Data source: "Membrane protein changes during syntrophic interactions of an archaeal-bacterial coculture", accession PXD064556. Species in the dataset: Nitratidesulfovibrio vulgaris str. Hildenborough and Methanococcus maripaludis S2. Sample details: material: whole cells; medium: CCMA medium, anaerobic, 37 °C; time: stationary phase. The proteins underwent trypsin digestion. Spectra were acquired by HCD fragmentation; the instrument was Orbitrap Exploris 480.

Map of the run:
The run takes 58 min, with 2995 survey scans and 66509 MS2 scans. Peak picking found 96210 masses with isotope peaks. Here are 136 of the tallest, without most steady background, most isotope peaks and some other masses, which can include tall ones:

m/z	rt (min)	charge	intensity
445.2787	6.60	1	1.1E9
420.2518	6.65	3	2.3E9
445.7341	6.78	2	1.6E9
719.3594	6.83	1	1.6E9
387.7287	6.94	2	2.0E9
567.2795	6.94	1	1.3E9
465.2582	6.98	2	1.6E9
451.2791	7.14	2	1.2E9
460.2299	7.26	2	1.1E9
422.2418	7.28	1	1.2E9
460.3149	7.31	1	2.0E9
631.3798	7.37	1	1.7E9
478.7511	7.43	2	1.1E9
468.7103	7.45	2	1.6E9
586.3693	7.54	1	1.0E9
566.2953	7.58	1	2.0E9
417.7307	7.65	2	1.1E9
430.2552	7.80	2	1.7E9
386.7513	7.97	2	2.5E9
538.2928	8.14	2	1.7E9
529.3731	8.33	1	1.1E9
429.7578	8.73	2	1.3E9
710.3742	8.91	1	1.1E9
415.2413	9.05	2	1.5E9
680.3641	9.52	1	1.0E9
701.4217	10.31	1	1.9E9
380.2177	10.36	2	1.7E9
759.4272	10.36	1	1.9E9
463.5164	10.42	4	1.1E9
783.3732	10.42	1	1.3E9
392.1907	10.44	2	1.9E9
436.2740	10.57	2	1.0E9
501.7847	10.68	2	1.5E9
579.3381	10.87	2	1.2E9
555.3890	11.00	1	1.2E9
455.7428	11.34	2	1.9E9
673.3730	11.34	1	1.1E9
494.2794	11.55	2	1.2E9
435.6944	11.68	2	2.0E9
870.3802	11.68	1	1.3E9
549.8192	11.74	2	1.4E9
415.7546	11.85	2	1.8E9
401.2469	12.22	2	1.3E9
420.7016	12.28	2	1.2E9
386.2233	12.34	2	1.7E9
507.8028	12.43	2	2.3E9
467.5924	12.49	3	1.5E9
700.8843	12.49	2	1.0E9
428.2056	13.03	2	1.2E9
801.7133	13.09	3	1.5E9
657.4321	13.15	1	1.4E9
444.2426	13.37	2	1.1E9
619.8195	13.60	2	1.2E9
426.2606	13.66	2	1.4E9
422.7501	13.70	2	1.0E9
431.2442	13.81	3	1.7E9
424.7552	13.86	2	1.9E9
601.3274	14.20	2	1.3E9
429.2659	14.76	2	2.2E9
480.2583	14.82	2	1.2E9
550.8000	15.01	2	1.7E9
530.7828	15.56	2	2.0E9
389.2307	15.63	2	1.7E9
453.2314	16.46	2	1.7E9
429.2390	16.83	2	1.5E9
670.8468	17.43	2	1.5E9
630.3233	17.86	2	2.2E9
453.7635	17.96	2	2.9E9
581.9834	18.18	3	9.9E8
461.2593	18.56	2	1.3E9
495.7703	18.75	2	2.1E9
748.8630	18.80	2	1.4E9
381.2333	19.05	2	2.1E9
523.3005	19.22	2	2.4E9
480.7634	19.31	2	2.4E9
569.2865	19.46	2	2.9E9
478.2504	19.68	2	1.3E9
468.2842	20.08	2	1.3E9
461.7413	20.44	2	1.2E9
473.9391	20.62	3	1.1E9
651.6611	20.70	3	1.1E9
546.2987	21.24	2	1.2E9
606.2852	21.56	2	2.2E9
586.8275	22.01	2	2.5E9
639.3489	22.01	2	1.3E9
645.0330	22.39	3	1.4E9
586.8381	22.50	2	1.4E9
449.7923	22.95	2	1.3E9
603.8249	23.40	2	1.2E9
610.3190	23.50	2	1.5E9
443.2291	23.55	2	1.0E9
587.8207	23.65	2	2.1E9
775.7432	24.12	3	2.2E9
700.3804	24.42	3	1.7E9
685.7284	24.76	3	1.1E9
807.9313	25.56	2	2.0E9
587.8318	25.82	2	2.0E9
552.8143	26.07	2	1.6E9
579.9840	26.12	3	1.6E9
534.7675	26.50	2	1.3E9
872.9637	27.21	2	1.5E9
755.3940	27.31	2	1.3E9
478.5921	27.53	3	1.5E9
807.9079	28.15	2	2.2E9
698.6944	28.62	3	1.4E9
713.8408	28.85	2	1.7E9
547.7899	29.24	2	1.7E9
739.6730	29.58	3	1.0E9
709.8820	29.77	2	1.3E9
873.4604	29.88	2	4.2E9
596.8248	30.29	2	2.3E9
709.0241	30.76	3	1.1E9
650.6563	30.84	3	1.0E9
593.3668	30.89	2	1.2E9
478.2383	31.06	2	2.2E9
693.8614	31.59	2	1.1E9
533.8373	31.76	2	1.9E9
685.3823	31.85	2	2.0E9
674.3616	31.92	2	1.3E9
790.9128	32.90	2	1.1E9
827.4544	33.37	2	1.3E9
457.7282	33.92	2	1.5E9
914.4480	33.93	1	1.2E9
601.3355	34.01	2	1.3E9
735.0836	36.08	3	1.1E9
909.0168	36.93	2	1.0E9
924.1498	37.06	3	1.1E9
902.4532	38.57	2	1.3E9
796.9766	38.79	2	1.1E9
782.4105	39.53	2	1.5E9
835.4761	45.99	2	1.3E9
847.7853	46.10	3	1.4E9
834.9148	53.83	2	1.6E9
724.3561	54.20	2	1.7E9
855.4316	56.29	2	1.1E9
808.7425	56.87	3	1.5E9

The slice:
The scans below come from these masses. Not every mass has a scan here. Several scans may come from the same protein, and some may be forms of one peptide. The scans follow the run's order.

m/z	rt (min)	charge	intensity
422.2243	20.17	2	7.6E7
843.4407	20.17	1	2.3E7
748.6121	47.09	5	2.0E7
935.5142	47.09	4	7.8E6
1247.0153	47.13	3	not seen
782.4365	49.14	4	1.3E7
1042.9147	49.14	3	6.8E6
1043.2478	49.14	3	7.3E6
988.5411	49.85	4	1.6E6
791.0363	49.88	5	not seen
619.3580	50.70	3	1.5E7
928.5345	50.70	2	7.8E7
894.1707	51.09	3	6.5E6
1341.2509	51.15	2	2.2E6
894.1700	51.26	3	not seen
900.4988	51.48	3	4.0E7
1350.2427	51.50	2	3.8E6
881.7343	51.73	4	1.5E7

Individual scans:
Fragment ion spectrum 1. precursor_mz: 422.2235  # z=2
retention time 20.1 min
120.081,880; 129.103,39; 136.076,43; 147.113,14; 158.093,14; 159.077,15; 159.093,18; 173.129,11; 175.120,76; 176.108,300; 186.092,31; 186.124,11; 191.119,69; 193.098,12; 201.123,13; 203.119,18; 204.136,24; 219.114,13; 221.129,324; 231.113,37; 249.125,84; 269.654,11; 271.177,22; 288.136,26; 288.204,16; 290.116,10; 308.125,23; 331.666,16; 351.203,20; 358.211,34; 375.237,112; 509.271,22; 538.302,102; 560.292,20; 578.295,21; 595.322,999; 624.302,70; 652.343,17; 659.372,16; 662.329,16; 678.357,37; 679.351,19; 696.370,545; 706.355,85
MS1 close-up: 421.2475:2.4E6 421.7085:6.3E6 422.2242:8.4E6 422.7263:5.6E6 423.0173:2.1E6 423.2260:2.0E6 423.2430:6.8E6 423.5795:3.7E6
Fragment assignments: 175.120 -> y1 | 288.204 -> y2 | 375.237 -> y3 | 538.302 -> y4 | 269.654 -> y4++ | 595.322 -> y5 | 696.370 -> y6 | 249.125 -> b2 | 158.093 -> y1-NH3 | 271.177 -> y2-NH3 | 358.211 -> y3-NH3 | 578.295 -> y5-NH3 | 678.357 -> y6-H2O | 231.113 -> b2-H2O | 288.136 -> b3-H2O | 221.129 -> a2 | 159.077 -> int TG | 173.129 -> int SL-CO | 201.123 -> int SL | 290.116 -> int GYS-H2O | 308.125 -> int GYS | 120.081 -> immonium F | 136.076 -> immonium Y
Assignment: FTGYSLR (99%)

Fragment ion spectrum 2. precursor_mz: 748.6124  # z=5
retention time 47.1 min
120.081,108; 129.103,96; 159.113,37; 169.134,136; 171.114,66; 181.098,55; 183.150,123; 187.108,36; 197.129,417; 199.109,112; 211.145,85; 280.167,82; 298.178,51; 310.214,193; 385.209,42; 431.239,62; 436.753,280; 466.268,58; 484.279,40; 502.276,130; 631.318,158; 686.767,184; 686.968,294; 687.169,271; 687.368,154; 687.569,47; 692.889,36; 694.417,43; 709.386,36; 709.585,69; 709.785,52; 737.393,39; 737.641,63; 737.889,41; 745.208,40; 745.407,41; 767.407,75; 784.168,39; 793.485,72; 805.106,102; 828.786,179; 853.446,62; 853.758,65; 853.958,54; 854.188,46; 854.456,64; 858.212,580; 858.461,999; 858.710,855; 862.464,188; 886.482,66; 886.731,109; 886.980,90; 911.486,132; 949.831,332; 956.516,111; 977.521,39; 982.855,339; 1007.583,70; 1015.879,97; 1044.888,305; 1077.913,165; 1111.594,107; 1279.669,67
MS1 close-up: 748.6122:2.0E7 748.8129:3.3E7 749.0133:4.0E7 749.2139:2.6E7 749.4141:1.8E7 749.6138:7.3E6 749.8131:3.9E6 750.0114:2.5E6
Fragment assignments: 431.239 -> y4 | 502.276 -> y5 | 631.318 -> y6 | 436.753 -> y8++ | 692.889 -> y13++ | 858.461 -> y16++ | 767.407 -> y21+++ | 805.106 -> y22+++ | 828.786 -> y23+++ | 862.464 -> y24+++ | 911.486 -> y25+++ | 949.831 -> y26+++ | 982.855 -> y27+++ | 1015.879 -> y28+++ | 1044.888 -> y29+++ | 1077.913 -> y30+++ | 1111.594 -> y31+++ | 686.767 -> y32^5 | 709.386 -> y33^5 | 197.129 -> b2 | 310.214 -> b3 | 694.417 -> b7 | 793.485 -> b8 | 1007.583 -> b10 | 956.516 -> b27+++ | 169.134 -> a2 | 745.208 -> parent-NH3^5 | 159.113 -> int VS-CO | 171.114 -> int GL | 181.098 -> int PT-H2O | 183.150 -> int PI-CO | 187.108 -> int VS | 199.109 -> int PT | 211.145 -> int PI | 280.167 -> int PTV-H2O | 298.178 -> int PTV | 385.209 -> int PTVS | 484.279 -> int PTVSV | 120.081 -> immonium F | 686.968 -> y32^5 iso1 | 687.169 -> y32^5 iso2 | 687.368 -> y32^5 iso3 | 709.585 -> y33^5 iso1 | 709.785 -> y33^5 iso2 | 745.407 -> parent-NH3^5 iso1
Assignment: VPIPTVSVVDFTAILERDATTEGLRADLKEAAQGR (99%)

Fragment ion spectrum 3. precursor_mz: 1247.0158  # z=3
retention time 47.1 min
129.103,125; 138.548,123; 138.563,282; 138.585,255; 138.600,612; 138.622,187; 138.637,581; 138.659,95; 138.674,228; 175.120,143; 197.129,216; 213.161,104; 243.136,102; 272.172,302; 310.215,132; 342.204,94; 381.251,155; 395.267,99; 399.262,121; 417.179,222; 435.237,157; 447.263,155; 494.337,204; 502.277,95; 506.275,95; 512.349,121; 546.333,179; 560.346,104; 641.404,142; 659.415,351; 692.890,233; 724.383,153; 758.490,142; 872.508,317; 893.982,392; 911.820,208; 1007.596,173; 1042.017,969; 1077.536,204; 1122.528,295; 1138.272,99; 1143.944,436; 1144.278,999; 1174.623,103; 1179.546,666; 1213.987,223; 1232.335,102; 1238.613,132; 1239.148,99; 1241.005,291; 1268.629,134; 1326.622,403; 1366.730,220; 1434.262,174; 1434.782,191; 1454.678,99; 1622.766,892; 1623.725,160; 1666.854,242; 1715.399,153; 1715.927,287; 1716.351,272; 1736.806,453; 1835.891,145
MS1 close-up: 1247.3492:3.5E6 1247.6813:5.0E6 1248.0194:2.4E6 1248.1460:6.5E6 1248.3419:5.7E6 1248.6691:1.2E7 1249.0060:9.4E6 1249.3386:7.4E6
The same neutral mass as scan 2, at another charge and at about the same time. The peaks in common include that scan's b2, b3, b10, y5 and y13++.
Fragment assignments: 175.120 -> y1 | 502.277 -> y5 | 872.508 -> y8 | 692.890 -> y13++ | 1715.927 -> y16 | 893.982 -> y17++ | 1366.730 -> y25++ | 1715.399 -> y32++ | 1143.944 -> y32+++ | 1213.987 -> y34+++ | 197.129 -> b2 | 310.215 -> b3 | 1007.596 -> b10 | 1434.262 -> b27++ | 1241.005 -> parent-H2O+++ | 1144.278 -> y32+++ iso1
Assignment: VPIPTVSVVDFTAILERDATTEGLRADLKEAAQGR (90%)
Probably co-isolated: VIVSLFVNPAQFGPGEDFAAYPR (2+, m/z 1247.65): 213.161 -> b2 | 272.172 -> y2 | 399.262 -> b4 | 435.237 -> y3 | 506.275 -> y4 | 512.349 -> b5 | 659.415 -> b6 | 724.383 -> y6 | 758.490 -> b7 | 1122.528 -> y10 | 1179.546 -> y11 | 1326.622 -> y12 | 1454.678 -> y13 | 1622.766 -> y15 | 1736.806 -> y16 | 1835.891 -> y17

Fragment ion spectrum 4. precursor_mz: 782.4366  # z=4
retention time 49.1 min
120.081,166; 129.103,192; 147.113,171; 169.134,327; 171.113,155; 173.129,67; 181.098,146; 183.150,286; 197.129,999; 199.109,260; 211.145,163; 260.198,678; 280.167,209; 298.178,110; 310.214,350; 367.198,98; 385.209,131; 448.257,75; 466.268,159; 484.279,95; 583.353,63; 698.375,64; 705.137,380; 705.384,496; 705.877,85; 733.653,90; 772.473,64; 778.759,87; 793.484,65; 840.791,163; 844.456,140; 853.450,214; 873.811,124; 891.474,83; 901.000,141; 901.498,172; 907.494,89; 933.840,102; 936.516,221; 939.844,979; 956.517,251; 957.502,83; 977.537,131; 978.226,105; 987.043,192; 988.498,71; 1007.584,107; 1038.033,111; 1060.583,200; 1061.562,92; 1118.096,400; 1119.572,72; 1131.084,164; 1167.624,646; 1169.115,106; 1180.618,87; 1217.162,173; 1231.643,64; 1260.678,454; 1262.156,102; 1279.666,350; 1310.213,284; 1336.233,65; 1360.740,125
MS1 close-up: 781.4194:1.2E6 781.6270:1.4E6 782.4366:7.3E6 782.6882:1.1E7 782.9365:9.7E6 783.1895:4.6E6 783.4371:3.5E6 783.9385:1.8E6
Against scan 3, the neutral mass is about 612.31 Da lighter. The peaks in common include that scan's b2, b3 and b10. Moved by the same mass, divided by the ion's charge: scan 3's y8 to 260.198 (y2 here), y25++ to 1060.583 (y19++ here), y32+++ to 939.844 (y26+++ here).
Fragment assignments: 147.113 -> y1 | 260.198 -> y2 | 772.473 -> y7 | 844.456 -> y15++ | 901.000 -> y16++ | 936.516 -> y17++ | 987.043 -> y18++ | 1060.583 -> y19++ | 1118.096 -> y20++ | 1167.624 -> y21++ | 778.759 -> y21+++ | 1217.162 -> y22++ | 1260.678 -> y23++ | 840.791 -> y23+++ | 1310.213 -> y24++ | 873.811 -> y24+++ | 1360.740 -> y25++ | 907.494 -> y25+++ | 939.844 -> y26+++ | 705.137 -> y26++++ | 977.537 -> y27+++ | 197.129 -> b2 | 310.214 -> b3 | 793.484 -> b8 | 1007.584 -> b10 | 956.517 -> b27+++ | 129.103 -> y1-H2O | 1169.115 -> b22-H2O++ | 169.134 -> a2 | 171.113 -> int GL | 181.098 -> int PT-H2O | 183.150 -> int PI-CO | 199.109 -> int PT | 211.145 -> int PI | 280.167 -> int PTV-H2O | 298.178 -> int PTV | 385.209 -> int PTVS | 484.279 -> int PTVSV | 583.353 -> int PTVSVV | 120.081 -> immonium F | 705.384 -> y26++++ iso1 | 901.498 -> y16++ iso1
Assignment: VPIPTVSVVDFTAILERDATTEGLRADLK (99%)

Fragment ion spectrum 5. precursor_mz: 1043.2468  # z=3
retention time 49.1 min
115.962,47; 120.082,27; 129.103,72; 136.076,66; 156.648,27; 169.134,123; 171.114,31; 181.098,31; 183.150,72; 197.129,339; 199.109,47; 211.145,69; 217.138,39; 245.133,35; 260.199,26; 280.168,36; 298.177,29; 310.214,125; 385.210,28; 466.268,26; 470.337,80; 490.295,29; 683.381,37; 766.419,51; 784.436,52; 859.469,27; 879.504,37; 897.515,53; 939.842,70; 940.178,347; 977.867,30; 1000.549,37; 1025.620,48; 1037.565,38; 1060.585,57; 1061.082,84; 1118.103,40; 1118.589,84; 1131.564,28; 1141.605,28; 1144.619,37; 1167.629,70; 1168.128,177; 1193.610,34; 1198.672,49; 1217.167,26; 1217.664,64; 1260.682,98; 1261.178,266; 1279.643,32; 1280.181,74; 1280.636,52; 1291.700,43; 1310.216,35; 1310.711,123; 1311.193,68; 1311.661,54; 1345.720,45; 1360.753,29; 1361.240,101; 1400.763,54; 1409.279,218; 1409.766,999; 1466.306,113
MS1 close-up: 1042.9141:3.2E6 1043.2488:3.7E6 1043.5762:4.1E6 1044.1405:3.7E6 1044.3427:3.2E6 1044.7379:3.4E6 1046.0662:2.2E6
Fragment assignments: 260.199 -> y2 | 1060.585 -> y19++ | 1118.103 -> y20++ | 1167.629 -> y21++ | 1217.167 -> y22++ | 1260.682 -> y23++ | 1310.216 -> y24++ | 1360.753 -> y25++ | 1409.279 -> y26++ | 939.842 -> y26+++ | 197.129 -> b2 | 310.214 -> b3 | 129.103 -> y1-H2O | 1400.763 -> y26-NH3++ | 169.134 -> a2 | 280.168 -> int PTV-H2O | 298.177 -> int PTV | 385.210 -> int PTVS | 120.082 -> immonium F | 940.178 -> y26+++ iso1 | 1061.082 -> y19++ iso1 | 1168.128 -> y21++ iso1 | 1217.664 -> y22++ iso1 | 1261.178 -> y23++ iso1 | 1310.711 -> y24++ iso1
Assignment: VPIPTVSVVDFTAILERDATTEGLRADLK as its M+1 isotope (90%)

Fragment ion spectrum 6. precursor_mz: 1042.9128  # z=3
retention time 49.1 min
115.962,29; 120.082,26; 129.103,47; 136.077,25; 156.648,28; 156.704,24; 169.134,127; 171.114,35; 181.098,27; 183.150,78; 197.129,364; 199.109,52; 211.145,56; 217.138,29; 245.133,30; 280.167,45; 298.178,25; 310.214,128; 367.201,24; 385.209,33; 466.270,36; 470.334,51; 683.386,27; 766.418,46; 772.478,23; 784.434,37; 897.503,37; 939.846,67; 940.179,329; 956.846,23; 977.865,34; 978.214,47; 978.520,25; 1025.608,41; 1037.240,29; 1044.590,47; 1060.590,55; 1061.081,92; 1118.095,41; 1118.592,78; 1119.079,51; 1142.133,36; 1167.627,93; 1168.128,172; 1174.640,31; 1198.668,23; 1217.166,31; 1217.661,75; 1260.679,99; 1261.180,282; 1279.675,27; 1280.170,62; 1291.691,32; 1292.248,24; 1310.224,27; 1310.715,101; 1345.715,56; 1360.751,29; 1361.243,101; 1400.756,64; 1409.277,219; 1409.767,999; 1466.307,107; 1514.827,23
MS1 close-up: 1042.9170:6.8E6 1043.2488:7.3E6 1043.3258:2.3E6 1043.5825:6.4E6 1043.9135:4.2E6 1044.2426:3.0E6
The same neutral mass as scan 4, in a different charge state and at about the same time. Recurring here: scan 4's y19++, y20++, y21++, y22++, y23++, y24++, y25++ and y26+++.
Fragment assignments: 772.478 -> y7 | 1174.640 -> y11 | 1060.590 -> y19++ | 1118.095 -> y20++ | 1167.627 -> y21++ | 1217.166 -> y22++ | 1260.679 -> y23++ | 1310.224 -> y24++ | 1360.751 -> y25++ | 1409.277 -> y26++ | 939.846 -> y26+++ | 197.129 -> b2 | 310.214 -> b3 | 129.103 -> y1-H2O | 978.520 -> y18-NH3++ | 1400.756 -> y26-NH3++ | 169.134 -> a2 | 1037.240 -> parent-NH3+++ | 280.167 -> int PTV-H2O | 298.178 -> int PTV | 120.082 -> immonium F | 1118.592 -> y20++ iso1 | 1168.128 -> y21++ iso1 | 1217.661 -> y22++ iso1 | 1261.180 -> y23++ iso1
Assignment: VPIPTVSVVDFTAILERDATTEGLRADLK (90%)

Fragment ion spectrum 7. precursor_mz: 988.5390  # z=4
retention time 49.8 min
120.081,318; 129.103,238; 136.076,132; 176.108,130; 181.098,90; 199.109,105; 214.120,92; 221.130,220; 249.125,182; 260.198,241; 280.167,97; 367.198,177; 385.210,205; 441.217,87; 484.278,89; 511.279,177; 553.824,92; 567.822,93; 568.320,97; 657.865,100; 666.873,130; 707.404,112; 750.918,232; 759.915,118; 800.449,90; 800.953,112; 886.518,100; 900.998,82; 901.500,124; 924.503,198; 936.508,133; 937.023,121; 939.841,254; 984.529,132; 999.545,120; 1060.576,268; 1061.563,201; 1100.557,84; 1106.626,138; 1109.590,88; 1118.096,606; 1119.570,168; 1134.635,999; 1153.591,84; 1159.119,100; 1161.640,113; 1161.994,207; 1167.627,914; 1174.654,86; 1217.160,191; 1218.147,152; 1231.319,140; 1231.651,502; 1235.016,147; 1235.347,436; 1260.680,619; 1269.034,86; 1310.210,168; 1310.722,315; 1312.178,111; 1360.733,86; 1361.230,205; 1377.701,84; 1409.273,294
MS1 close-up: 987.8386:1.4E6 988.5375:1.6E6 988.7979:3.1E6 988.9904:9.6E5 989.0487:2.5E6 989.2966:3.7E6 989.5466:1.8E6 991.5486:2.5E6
Relative to scan 4, this peptide measures about 824.41 Da heavier. Recurring here: scan 4's y19++, y20++, y21++, y22++, y23++, y24++, y25++ and y26+++. Moved by the same mass, divided by the ion's charge: that scan's b3 to 1134.635 (b10 here), b27+++ to 1231.319 (b34+++ here).
Fragment assignments: 260.198 -> y2 | 1174.654 -> y11 | 900.998 -> y16++ | 936.508 -> y17++ | 1060.576 -> y19++ | 1118.096 -> y20++ | 1167.627 -> y21++ | 1217.160 -> y22++ | 1260.680 -> y23++ | 1310.210 -> y24++ | 1360.733 -> y25++ | 1409.273 -> y26++ | 939.841 -> y26+++ | 1161.640 -> y32+++ | 1235.016 -> y34+++ | 249.125 -> b2 | 924.503 -> b8 | 511.279 -> b9++ | 1134.635 -> b10 | 567.822 -> b10++ | 666.873 -> b12++ | 759.915 -> b14++ | 1231.319 -> b34+++ | 129.103 -> y1-H2O | 1109.590 -> y20-NH3++ | 1159.119 -> y21-NH3++ | 657.865 -> b12-H2O++ | 707.404 -> b13-H2O++ | 750.918 -> b14-H2O++ | 800.449 -> b15-H2O++ | 800.953 -> b15-NH3++ | 221.130 -> a2 | 181.098 -> int PT-H2O | 199.109 -> int PT | 385.210 -> int PTVS | 484.278 -> int PTVSV | 120.081 -> immonium F | 136.076 -> immonium Y | 568.320 -> b10++ iso1 | 901.500 -> y16++ iso1 | 1231.651 -> b34+++ iso1 | 1235.347 -> y34+++ iso1 | 1310.722 -> y24++ iso1 | 1361.230 -> y25++ iso1
Assignment: FTGYSLRVPIPTVSVVDFTAILERDATTEGLRADLK (99%)

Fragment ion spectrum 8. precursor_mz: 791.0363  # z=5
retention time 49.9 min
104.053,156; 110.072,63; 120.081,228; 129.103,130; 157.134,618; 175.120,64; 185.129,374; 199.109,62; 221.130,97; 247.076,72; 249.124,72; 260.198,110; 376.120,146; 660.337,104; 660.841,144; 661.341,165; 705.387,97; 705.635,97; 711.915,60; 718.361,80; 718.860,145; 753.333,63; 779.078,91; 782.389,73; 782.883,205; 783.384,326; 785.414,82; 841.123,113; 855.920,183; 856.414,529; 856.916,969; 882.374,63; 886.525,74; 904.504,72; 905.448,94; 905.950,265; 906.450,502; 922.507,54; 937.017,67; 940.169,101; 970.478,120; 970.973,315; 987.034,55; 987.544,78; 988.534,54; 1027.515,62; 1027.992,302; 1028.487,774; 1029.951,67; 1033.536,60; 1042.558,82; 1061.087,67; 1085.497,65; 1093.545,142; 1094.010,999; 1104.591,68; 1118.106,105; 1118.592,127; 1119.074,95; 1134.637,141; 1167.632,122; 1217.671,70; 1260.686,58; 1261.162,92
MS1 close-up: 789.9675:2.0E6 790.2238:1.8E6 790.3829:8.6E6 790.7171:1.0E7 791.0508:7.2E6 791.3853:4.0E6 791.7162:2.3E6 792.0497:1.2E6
Same neutral mass as scan 7, at another charge and at about the same time. The peaks in common include scan 7's b2, b10, y2, y20++, y21++ and y23++.
Fragment assignments: 260.198 -> y2 | 987.034 -> y18++ | 1118.106 -> y20++ | 1167.632 -> y21++ | 1260.686 -> y23++ | 249.124 -> b2 | 1134.637 -> b10 | 129.103 -> y1-H2O | 221.130 -> a2 | 120.081 -> immonium F | 987.544 -> y18++ iso1
Assignment: FTGYSLRVPIPTVSVVDFTAILERDATTEGLRADLK (60%)

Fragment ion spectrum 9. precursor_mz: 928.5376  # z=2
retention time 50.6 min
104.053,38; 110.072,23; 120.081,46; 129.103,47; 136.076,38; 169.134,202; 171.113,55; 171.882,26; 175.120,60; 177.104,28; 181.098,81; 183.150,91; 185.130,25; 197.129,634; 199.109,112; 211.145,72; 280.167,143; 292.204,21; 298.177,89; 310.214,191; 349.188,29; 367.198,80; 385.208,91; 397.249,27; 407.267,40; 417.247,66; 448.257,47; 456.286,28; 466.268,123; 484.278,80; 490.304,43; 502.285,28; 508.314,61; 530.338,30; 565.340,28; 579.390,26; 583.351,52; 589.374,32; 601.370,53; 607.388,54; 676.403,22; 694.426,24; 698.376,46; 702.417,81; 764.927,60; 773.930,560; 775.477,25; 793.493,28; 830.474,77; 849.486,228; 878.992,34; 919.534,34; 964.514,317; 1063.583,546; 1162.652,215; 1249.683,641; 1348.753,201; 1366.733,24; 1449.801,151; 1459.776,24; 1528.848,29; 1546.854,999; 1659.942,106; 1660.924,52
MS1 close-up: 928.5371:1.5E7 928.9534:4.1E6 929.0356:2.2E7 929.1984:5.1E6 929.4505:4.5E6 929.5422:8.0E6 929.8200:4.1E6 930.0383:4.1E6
Relative to scan 4, this peptide measures about 1270.66 Da lighter. Recurring here: scan 4's b2, b3 and b8.
Fragment assignments: 175.120 -> y1 | 417.247 -> y3 | 530.338 -> y4 | 601.370 -> y5 | 702.417 -> y6 | 849.486 -> y7 | 964.514 -> y8 | 1063.583 -> y9 | 1162.652 -> y10 | 1249.683 -> y11 | 1348.753 -> y12 | 1449.801 -> y13 | 1546.854 -> y14 | 773.930 -> y14++ | 1659.942 -> y15 | 830.474 -> y15++ | 878.992 -> y16++ | 197.129 -> b2 | 310.214 -> b3 | 407.267 -> b4 | 508.314 -> b5 | 607.388 -> b6 | 793.493 -> b8 | 1528.848 -> y14-H2O | 764.927 -> y14-H2O++ | 292.204 -> b3-H2O | 490.304 -> b5-H2O | 589.374 -> b6-H2O | 676.403 -> b7-H2O | 775.477 -> b8-H2O | 169.134 -> a2 | 579.390 -> a6 | 919.534 -> parent-H2O++ | 171.113 -> int PT-CO | 181.098 -> int PT-H2O | 183.150 -> int PI-CO | 185.130 -> int AI | 199.109 -> int PT | 211.145 -> int PI | 280.167 -> int PTV-H2O | 298.177 -> int PTV | 385.208 -> int PTVS | 484.278 -> int PTVSV | 583.351 -> int PTVSVV | 120.081 -> immonium F
Assignment: VPIPTVSVVDFTAILER (99%)

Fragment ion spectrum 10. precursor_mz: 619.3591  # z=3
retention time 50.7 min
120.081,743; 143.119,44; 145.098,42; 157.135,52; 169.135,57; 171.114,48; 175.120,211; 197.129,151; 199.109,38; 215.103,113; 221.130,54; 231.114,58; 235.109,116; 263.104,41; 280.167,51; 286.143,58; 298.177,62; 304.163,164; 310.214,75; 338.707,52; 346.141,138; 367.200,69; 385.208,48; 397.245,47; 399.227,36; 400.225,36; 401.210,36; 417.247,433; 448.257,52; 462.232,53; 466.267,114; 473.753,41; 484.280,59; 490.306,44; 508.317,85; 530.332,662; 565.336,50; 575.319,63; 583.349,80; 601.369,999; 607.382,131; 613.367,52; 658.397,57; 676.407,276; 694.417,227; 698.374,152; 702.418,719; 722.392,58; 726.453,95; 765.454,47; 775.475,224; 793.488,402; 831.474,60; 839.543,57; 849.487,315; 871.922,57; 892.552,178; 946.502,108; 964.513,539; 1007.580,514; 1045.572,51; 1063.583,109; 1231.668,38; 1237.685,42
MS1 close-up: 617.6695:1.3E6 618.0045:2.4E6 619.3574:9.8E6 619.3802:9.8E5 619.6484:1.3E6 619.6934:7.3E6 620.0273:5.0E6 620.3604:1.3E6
Same neutral mass as scan 9, in a different charge state and at about the same time. Shared peaks include scan 9's y1, y3, y4, y5, y6, y7, y8 and y9.
Fragment assignments: 175.120 -> y1 | 304.163 -> y2 | 417.247 -> y3 | 530.332 -> y4 | 601.369 -> y5 | 702.418 -> y6 | 849.487 -> y7 | 964.513 -> y8 | 1063.583 -> y9 | 197.129 -> b2 | 310.214 -> b3 | 508.317 -> b5 | 607.382 -> b6 | 694.417 -> b7 | 793.488 -> b8 | 892.552 -> b9 | 1007.580 -> b10 | 400.225 -> y3-NH3 | 831.474 -> y7-H2O | 946.502 -> y8-H2O | 473.753 -> y8-H2O++ | 1045.572 -> y9-H2O | 1231.668 -> y11-H2O | 490.306 -> b5-H2O | 676.407 -> b7-H2O | 775.475 -> b8-H2O | 1237.685 -> b12-H2O | 169.135 -> a2 | 199.109 -> int PT | 215.103 -> int VD | 235.109 -> int DF-CO | 263.104 -> int DF | 280.167 -> int PTV-H2O | 298.177 -> int PTV | 385.208 -> int PTVS | 484.280 -> int PTVSV | 583.349 -> int PTVSVV | 120.081 -> immonium F
Assignment: VPIPTVSVVDFTAILER (98%)
Probably co-isolated: GIDLLLDILPR (2+, m/z 619.38): 171.114 -> b2 | 286.143 -> b3 | 399.227 -> b4 | 613.367 -> y5 | 726.453 -> y6 | 839.543 -> y7

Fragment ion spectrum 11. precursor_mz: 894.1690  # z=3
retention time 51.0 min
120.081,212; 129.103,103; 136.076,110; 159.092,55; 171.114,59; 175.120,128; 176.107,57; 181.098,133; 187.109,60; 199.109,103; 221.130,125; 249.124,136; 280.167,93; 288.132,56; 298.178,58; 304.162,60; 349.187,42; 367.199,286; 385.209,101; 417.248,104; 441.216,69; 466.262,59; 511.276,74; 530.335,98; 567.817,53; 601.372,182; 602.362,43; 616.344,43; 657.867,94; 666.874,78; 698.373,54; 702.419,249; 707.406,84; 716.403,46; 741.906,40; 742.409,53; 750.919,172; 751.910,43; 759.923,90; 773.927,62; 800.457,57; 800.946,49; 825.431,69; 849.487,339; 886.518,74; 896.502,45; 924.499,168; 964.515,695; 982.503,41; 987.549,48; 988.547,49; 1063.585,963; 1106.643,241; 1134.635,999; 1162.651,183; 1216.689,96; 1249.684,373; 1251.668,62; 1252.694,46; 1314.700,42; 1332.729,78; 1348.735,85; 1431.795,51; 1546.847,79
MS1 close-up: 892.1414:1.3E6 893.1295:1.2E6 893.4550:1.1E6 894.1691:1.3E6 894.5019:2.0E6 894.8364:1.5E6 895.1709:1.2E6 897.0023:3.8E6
Against scan 9, the neutral mass is about 824.42 Da heavier. Recurring here: scan 9's y7, y8, y9, y10, y11, y12, y14 and y14++. Shifted by that mass: scan 9's b3 to 1134.635 (b10 here), b5 to 1332.729 (b12 here), b6 to 1431.795 (b13 here).
Fragment assignments: 175.120 -> y1 | 304.162 -> y2 | 417.248 -> y3 | 530.335 -> y4 | 601.372 -> y5 | 702.419 -> y6 | 849.487 -> y7 | 964.515 -> y8 | 1063.585 -> y9 | 1162.651 -> y10 | 1249.684 -> y11 | 1348.735 -> y12 | 1546.847 -> y14 | 773.927 -> y14++ | 1106.643 -> y20++ | 1216.689 -> y22++ | 249.124 -> b2 | 825.431 -> b7 | 924.499 -> b8 | 511.276 -> b9++ | 1134.635 -> b10 | 567.817 -> b10++ | 616.344 -> b11++ | 1332.729 -> b12 | 666.874 -> b12++ | 1431.795 -> b13 | 716.403 -> b13++ | 759.923 -> b14++ | 288.132 -> b3-H2O | 657.867 -> b12-H2O++ | 707.406 -> b13-H2O++ | 750.919 -> b14-H2O++ | 800.457 -> b15-H2O++ | 800.946 -> b15-NH3++ | 221.130 -> a2 | 896.502 -> a8 | 171.114 -> int PT-CO | 181.098 -> int PT-H2O | 187.109 -> int VS | 199.109 -> int PT | 280.167 -> int PTV-H2O | 298.178 -> int PTV | 385.209 -> int PTVS | 120.081 -> immonium F | 136.076 -> immonium Y
Assignment: FTGYSLRVPIPTVSVVDFTAILER (99%)

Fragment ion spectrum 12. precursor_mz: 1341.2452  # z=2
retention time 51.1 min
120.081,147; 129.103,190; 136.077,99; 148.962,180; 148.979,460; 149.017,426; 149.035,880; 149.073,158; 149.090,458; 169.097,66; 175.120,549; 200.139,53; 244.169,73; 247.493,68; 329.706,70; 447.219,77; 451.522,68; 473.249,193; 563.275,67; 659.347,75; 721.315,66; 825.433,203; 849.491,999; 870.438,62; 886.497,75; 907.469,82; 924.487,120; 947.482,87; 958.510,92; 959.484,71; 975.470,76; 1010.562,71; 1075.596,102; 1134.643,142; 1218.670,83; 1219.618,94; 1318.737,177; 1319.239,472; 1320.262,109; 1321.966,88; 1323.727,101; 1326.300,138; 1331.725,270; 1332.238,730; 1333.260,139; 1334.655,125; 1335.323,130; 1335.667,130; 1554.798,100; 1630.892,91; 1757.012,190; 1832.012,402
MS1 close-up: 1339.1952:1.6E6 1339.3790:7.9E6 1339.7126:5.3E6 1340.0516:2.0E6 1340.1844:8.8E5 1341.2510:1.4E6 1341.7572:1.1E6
Fragment assignments: 175.120 -> y1 | 849.491 -> y7 | 1757.012 -> y16 | 825.433 -> b7 | 1134.643 -> b10 | 1832.012 -> b17 | 907.469 -> b8-NH3 | 1332.238 -> parent-NH3++ | 120.081 -> immonium F | 136.077 -> immonium Y
Assignment: FTGYSLRVPIPTVSVVDFTAILER as its M+1 isotope (60%)

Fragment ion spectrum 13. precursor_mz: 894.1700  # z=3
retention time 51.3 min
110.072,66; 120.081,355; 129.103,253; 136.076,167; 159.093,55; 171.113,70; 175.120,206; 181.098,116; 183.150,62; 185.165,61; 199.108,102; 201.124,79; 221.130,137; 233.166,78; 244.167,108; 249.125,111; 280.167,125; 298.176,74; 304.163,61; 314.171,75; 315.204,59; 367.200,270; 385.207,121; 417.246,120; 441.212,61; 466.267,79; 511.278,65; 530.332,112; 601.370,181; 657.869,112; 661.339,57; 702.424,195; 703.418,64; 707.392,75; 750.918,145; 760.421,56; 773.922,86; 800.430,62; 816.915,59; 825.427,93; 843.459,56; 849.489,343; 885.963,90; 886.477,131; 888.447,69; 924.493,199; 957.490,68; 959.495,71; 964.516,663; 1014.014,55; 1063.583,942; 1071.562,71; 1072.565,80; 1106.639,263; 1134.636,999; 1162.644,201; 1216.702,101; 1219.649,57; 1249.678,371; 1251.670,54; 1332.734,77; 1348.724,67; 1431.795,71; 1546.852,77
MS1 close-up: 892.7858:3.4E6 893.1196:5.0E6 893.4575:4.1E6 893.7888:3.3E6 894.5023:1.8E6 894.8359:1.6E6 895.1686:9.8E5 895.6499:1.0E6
Same precursor as scan 11 and at about the same time. The peaks in common include scan 11's y8, y9, y10, y11, y14, y14++, y20++ and y22++.
Fragment assignments: 175.120 -> y1 | 304.163 -> y2 | 417.246 -> y3 | 530.332 -> y4 | 601.370 -> y5 | 702.424 -> y6 | 849.489 -> y7 | 964.516 -> y8 | 1063.583 -> y9 | 1162.644 -> y10 | 1249.678 -> y11 | 1546.852 -> y14 | 773.922 -> y14++ | 1106.639 -> y20++ | 1216.702 -> y22++ | 249.125 -> b2 | 825.427 -> b7 | 924.493 -> b8 | 511.278 -> b9++ | 1134.636 -> b10 | 1332.734 -> b12 | 1431.795 -> b13 | 657.869 -> b12-H2O++ | 707.392 -> b13-H2O++ | 750.918 -> b14-H2O++ | 221.130 -> a2 | 171.113 -> int PT-CO | 181.098 -> int PT-H2O | 199.108 -> int PT | 201.124 -> int SL | 280.167 -> int PTV-H2O | 298.176 -> int PTV | 314.171 -> int VVD | 385.207 -> int PTVS | 120.081 -> immonium F | 136.076 -> immonium Y
Assignment: FTGYSLRVPIPTVSVVDFTAILER (99%)

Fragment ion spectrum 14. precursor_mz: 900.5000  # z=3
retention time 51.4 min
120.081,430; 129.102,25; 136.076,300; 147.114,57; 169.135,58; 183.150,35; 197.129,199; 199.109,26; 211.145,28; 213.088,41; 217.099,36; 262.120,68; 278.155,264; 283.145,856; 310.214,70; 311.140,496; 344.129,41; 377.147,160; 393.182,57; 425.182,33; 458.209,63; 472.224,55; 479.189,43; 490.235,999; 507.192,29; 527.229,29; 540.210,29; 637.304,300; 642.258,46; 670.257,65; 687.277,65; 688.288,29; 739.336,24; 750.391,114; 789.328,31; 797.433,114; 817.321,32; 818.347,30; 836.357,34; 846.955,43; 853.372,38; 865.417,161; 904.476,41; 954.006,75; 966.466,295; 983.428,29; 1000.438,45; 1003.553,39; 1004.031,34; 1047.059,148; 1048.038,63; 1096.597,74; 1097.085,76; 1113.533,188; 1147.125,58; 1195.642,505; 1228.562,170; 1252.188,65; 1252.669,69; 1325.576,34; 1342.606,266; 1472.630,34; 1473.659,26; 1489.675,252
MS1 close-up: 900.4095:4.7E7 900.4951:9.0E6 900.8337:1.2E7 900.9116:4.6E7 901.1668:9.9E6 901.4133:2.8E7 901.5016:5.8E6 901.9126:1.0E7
Against scan 6, the neutral mass is about 427.24 Da lighter. Shared peaks include scan 6's b2 and b3. Shifted by that mass, divided by the ion's charge: that scan's y19++ to 846.955 (y15++ here), y20++ to 904.476 (y16++ here), y21++ to 954.006 (y17++ here), y23++ to 1047.059 (y19++ here), y24++ to 1096.597 (y20++ here).
Fragment assignments: 846.955 -> y15++ | 904.476 -> y16++ | 954.006 -> y17++ | 1047.059 -> y19++ | 1096.597 -> y20++ | 1147.125 -> y21++ | 1195.642 -> y22++ | 797.433 -> y22+++ | 1252.188 -> y23++ | 197.129 -> b2 | 310.214 -> b3 | 1003.553 -> b19-H2O++ | 1004.031 -> b19-NH3++ | 169.135 -> a2 | 120.081 -> immonium F
Assignment: VPIPTVSVVDFTAILERDATTEGLR (90%)
Probably co-isolated: FYFNDFTDLFPDMK (2+, m/z 900.41): 147.114 -> y1 | 278.155 -> y2 | 311.140 -> b2 | 393.182 -> y3 | 458.209 -> b3 | 490.235 -> y4 | 637.304 -> y5 | 750.391 -> y6 | 865.417 -> y7 | 966.466 -> y8 | 1113.533 -> y9 | 1228.562 -> y10 | 1342.606 -> y11 | 1489.675 -> y12

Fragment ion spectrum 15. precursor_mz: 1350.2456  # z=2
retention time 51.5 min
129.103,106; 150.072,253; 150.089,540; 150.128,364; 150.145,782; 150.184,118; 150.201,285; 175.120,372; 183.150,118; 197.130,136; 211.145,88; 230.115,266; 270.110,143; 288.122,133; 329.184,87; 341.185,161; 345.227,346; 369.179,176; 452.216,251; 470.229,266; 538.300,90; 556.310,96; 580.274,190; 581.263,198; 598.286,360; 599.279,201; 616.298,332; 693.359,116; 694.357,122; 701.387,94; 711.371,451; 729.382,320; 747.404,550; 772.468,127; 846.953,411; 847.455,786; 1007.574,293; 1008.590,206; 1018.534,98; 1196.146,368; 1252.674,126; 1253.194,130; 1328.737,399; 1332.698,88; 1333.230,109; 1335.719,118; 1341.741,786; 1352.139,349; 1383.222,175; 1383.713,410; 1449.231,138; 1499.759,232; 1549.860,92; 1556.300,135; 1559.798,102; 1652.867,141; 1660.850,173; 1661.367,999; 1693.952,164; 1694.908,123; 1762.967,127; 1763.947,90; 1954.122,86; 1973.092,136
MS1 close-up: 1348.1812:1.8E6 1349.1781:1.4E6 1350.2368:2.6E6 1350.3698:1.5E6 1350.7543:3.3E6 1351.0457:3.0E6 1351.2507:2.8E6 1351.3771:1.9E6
Compared with scan 6, this peptide measures about 427.24 Da lighter. Shared peaks include that scan's b2. Shifted by that mass, divided by the ion's charge: scan 6's y11 to 747.404 (y7 here), y19++ to 846.953 (y15++ here).
Fragment assignments: 175.120 -> y1 | 345.227 -> y3 | 747.404 -> y7 | 1018.534 -> y9 | 846.953 -> y15++ | 197.130 -> b2 | 1007.574 -> b10 | 847.455 -> y15++ iso1
Assignment: VPIPTVSVVDFTAILERDATTEGLR (90%)
Probably co-isolated: EGTVTQIPILTMPDDDITHPIPDLTGYITEGQIVLSR (3+, m/z 1350.37): 288.122 -> b3 | 616.298 -> b6 | 729.382 -> b7 | 772.468 -> y7 | 1549.860 -> y14

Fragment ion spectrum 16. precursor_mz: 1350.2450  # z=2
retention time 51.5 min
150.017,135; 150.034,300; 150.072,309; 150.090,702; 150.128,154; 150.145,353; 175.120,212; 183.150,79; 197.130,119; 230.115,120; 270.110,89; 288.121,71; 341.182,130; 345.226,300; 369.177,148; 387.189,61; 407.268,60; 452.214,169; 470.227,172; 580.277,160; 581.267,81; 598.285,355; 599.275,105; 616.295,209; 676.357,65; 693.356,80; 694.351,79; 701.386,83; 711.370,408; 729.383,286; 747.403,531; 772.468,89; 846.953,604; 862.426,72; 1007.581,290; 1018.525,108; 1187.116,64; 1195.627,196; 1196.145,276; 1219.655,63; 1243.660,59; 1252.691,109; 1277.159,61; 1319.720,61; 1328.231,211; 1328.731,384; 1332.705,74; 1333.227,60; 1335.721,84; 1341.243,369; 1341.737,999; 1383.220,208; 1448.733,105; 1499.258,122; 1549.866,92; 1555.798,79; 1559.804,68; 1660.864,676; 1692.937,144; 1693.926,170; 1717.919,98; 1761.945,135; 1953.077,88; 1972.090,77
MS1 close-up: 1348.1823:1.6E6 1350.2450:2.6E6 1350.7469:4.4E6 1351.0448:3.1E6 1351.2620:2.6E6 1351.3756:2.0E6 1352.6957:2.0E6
The same precursor as scan 15 and at about the same time. The peaks in common include scan 15's b2, b10, y1, y3, y7, y9 and y15++.
Fragment assignments: 175.120 -> y1 | 345.226 -> y3 | 676.357 -> y6 | 747.403 -> y7 | 862.426 -> y8 | 1018.525 -> y9 | 846.953 -> y15++ | 1195.627 -> y22++ | 197.130 -> b2 | 407.268 -> b4 | 1007.581 -> b10 | 1953.077 -> b18 | 729.383 -> y7-H2O | 1187.116 -> y22-NH3++ | 1243.660 -> y23-NH3++ | 1341.243 -> parent-H2O++ | 1341.737 -> parent-NH3++
Assignment: VPIPTVSVVDFTAILERDATTEGLR (90%)
Probably co-isolated: EGTVTQIPILTMPDDDITHPIPDLTGYITEGQIVLSR (3+, m/z 1350.37): 288.121 -> b3 | 387.189 -> b4 | 616.295 -> b6 | 772.468 -> y7 | 1549.866 -> y14 | 1761.945 -> y16 | 1972.090 -> y18

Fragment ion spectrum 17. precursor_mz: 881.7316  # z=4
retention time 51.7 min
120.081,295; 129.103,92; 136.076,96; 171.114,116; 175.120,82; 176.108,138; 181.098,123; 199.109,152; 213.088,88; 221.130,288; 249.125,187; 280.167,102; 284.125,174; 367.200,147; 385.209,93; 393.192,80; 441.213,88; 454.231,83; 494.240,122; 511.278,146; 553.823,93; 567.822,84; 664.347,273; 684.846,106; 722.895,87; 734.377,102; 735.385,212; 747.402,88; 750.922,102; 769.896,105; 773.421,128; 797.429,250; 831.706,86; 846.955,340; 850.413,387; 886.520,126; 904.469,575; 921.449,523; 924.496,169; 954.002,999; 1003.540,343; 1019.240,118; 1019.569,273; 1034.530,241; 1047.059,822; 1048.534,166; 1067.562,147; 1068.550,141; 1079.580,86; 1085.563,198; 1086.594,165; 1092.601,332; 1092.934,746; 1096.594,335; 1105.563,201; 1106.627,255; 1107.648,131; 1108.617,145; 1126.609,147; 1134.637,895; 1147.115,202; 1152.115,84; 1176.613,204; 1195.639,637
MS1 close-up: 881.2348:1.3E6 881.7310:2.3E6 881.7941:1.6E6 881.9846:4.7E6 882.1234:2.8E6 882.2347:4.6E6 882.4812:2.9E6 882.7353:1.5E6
Compared with scan 7, this peptide measures about 427.23 Da lighter. Shared peaks include that scan's b2, b8, b9++, b10 and b10++. Shifted by that mass, divided by the ion's charge: that scan's y17++ to 722.895 (y13++ here), y19++ to 846.955 (y15++ here), y20++ to 904.469 (y16++ here), y21++ to 954.002 (y17++ here), y22++ to 1003.540 (y18++ here).
Fragment assignments: 175.120 -> y1 | 747.402 -> y7 | 722.895 -> y13++ | 773.421 -> y14++ | 846.955 -> y15++ | 904.469 -> y16++ | 954.002 -> y17++ | 1003.540 -> y18++ | 1047.059 -> y19++ | 1096.594 -> y20++ | 1147.115 -> y21++ | 1195.639 -> y22++ | 797.429 -> y22+++ | 1019.240 -> y28+++ | 1092.601 -> y30+++ | 249.125 -> b2 | 924.496 -> b8 | 511.278 -> b9++ | 1134.637 -> b10 | 567.822 -> b10++ | 1079.580 -> b30+++ | 750.922 -> b14-H2O++ | 1067.562 -> b20-NH3++ | 221.130 -> a2 | 171.114 -> int GL | 181.098 -> int PT-H2O | 199.109 -> int PT | 385.209 -> int PTVS | 120.081 -> immonium F | 136.076 -> immonium Y | 1019.569 -> y28+++ iso1 | 1092.934 -> y30+++ iso1
Assignment: FTGYSLRVPIPTVSVVDFTAILERDATTEGLR (99%)
Probably co-isolated: GTVNLNTNASLPDAVAALADAGLTSMR (3+, m/z 881.79): 393.192 -> y3 | 494.240 -> y4 | 664.347 -> y6 | 735.385 -> y7 | 850.413 -> y8 | 921.449 -> y9 | 1034.530 -> y10 | 1085.563 -> b11 | 1176.613 -> y12

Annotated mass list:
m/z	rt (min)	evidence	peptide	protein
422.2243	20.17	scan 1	FTGYSLR	gap-1
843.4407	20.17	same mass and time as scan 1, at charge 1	FTGYSLR	gap-1
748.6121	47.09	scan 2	VPIPTVSVVDFTAILERDATTEGLRADLKEAAQGR	gap-1
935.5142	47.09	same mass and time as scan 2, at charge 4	VPIPTVSVVDFTAILERDATTEGLRADLKEAAQGR	gap-1
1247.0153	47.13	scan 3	VPIPTVSVVDFTAILERDATTEGLRADLKEAAQGR	gap-1
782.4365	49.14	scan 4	VPIPTVSVVDFTAILERDATTEGLRADLK	gap-1
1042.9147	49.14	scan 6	VPIPTVSVVDFTAILERDATTEGLRADLK	gap-1
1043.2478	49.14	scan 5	VPIPTVSVVDFTAILERDATTEGLRADLK as its M+1 isotope	gap-1
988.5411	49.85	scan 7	FTGYSLRVPIPTVSVVDFTAILERDATTEGLRADLK	gap-1
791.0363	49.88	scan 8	FTGYSLRVPIPTVSVVDFTAILERDATTEGLRADLK (uncertain)	gap-1, if the peptide is right
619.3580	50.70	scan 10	VPIPTVSVVDFTAILER	gap-1
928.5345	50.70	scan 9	VPIPTVSVVDFTAILER	gap-1
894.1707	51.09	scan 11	FTGYSLRVPIPTVSVVDFTAILER	gap-1
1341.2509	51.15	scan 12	FTGYSLRVPIPTVSVVDFTAILER as its M+1 isotope (uncertain)	gap-1, if the peptide is right
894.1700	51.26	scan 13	FTGYSLRVPIPTVSVVDFTAILER	gap-1
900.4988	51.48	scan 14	VPIPTVSVVDFTAILERDATTEGLR	gap-1
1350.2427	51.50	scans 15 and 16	VPIPTVSVVDFTAILERDATTEGLR	gap-1
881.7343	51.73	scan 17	FTGYSLRVPIPTVSVVDFTAILERDATTEGLR	gap-1

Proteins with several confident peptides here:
- Scans 1, 2, 3, 4, 5, 6, 7, 9, 10, 11, 13, 14, 15, 16 and 17: 8 peptides of Glyceraldehyde-3-phosphate dehydrogenase (gap-1, Q72EL3, Nitratidesulfovibrio vulgaris). These scans cover residues 230-271 of its 338 residues. Scans 8 and 12 may belong here too.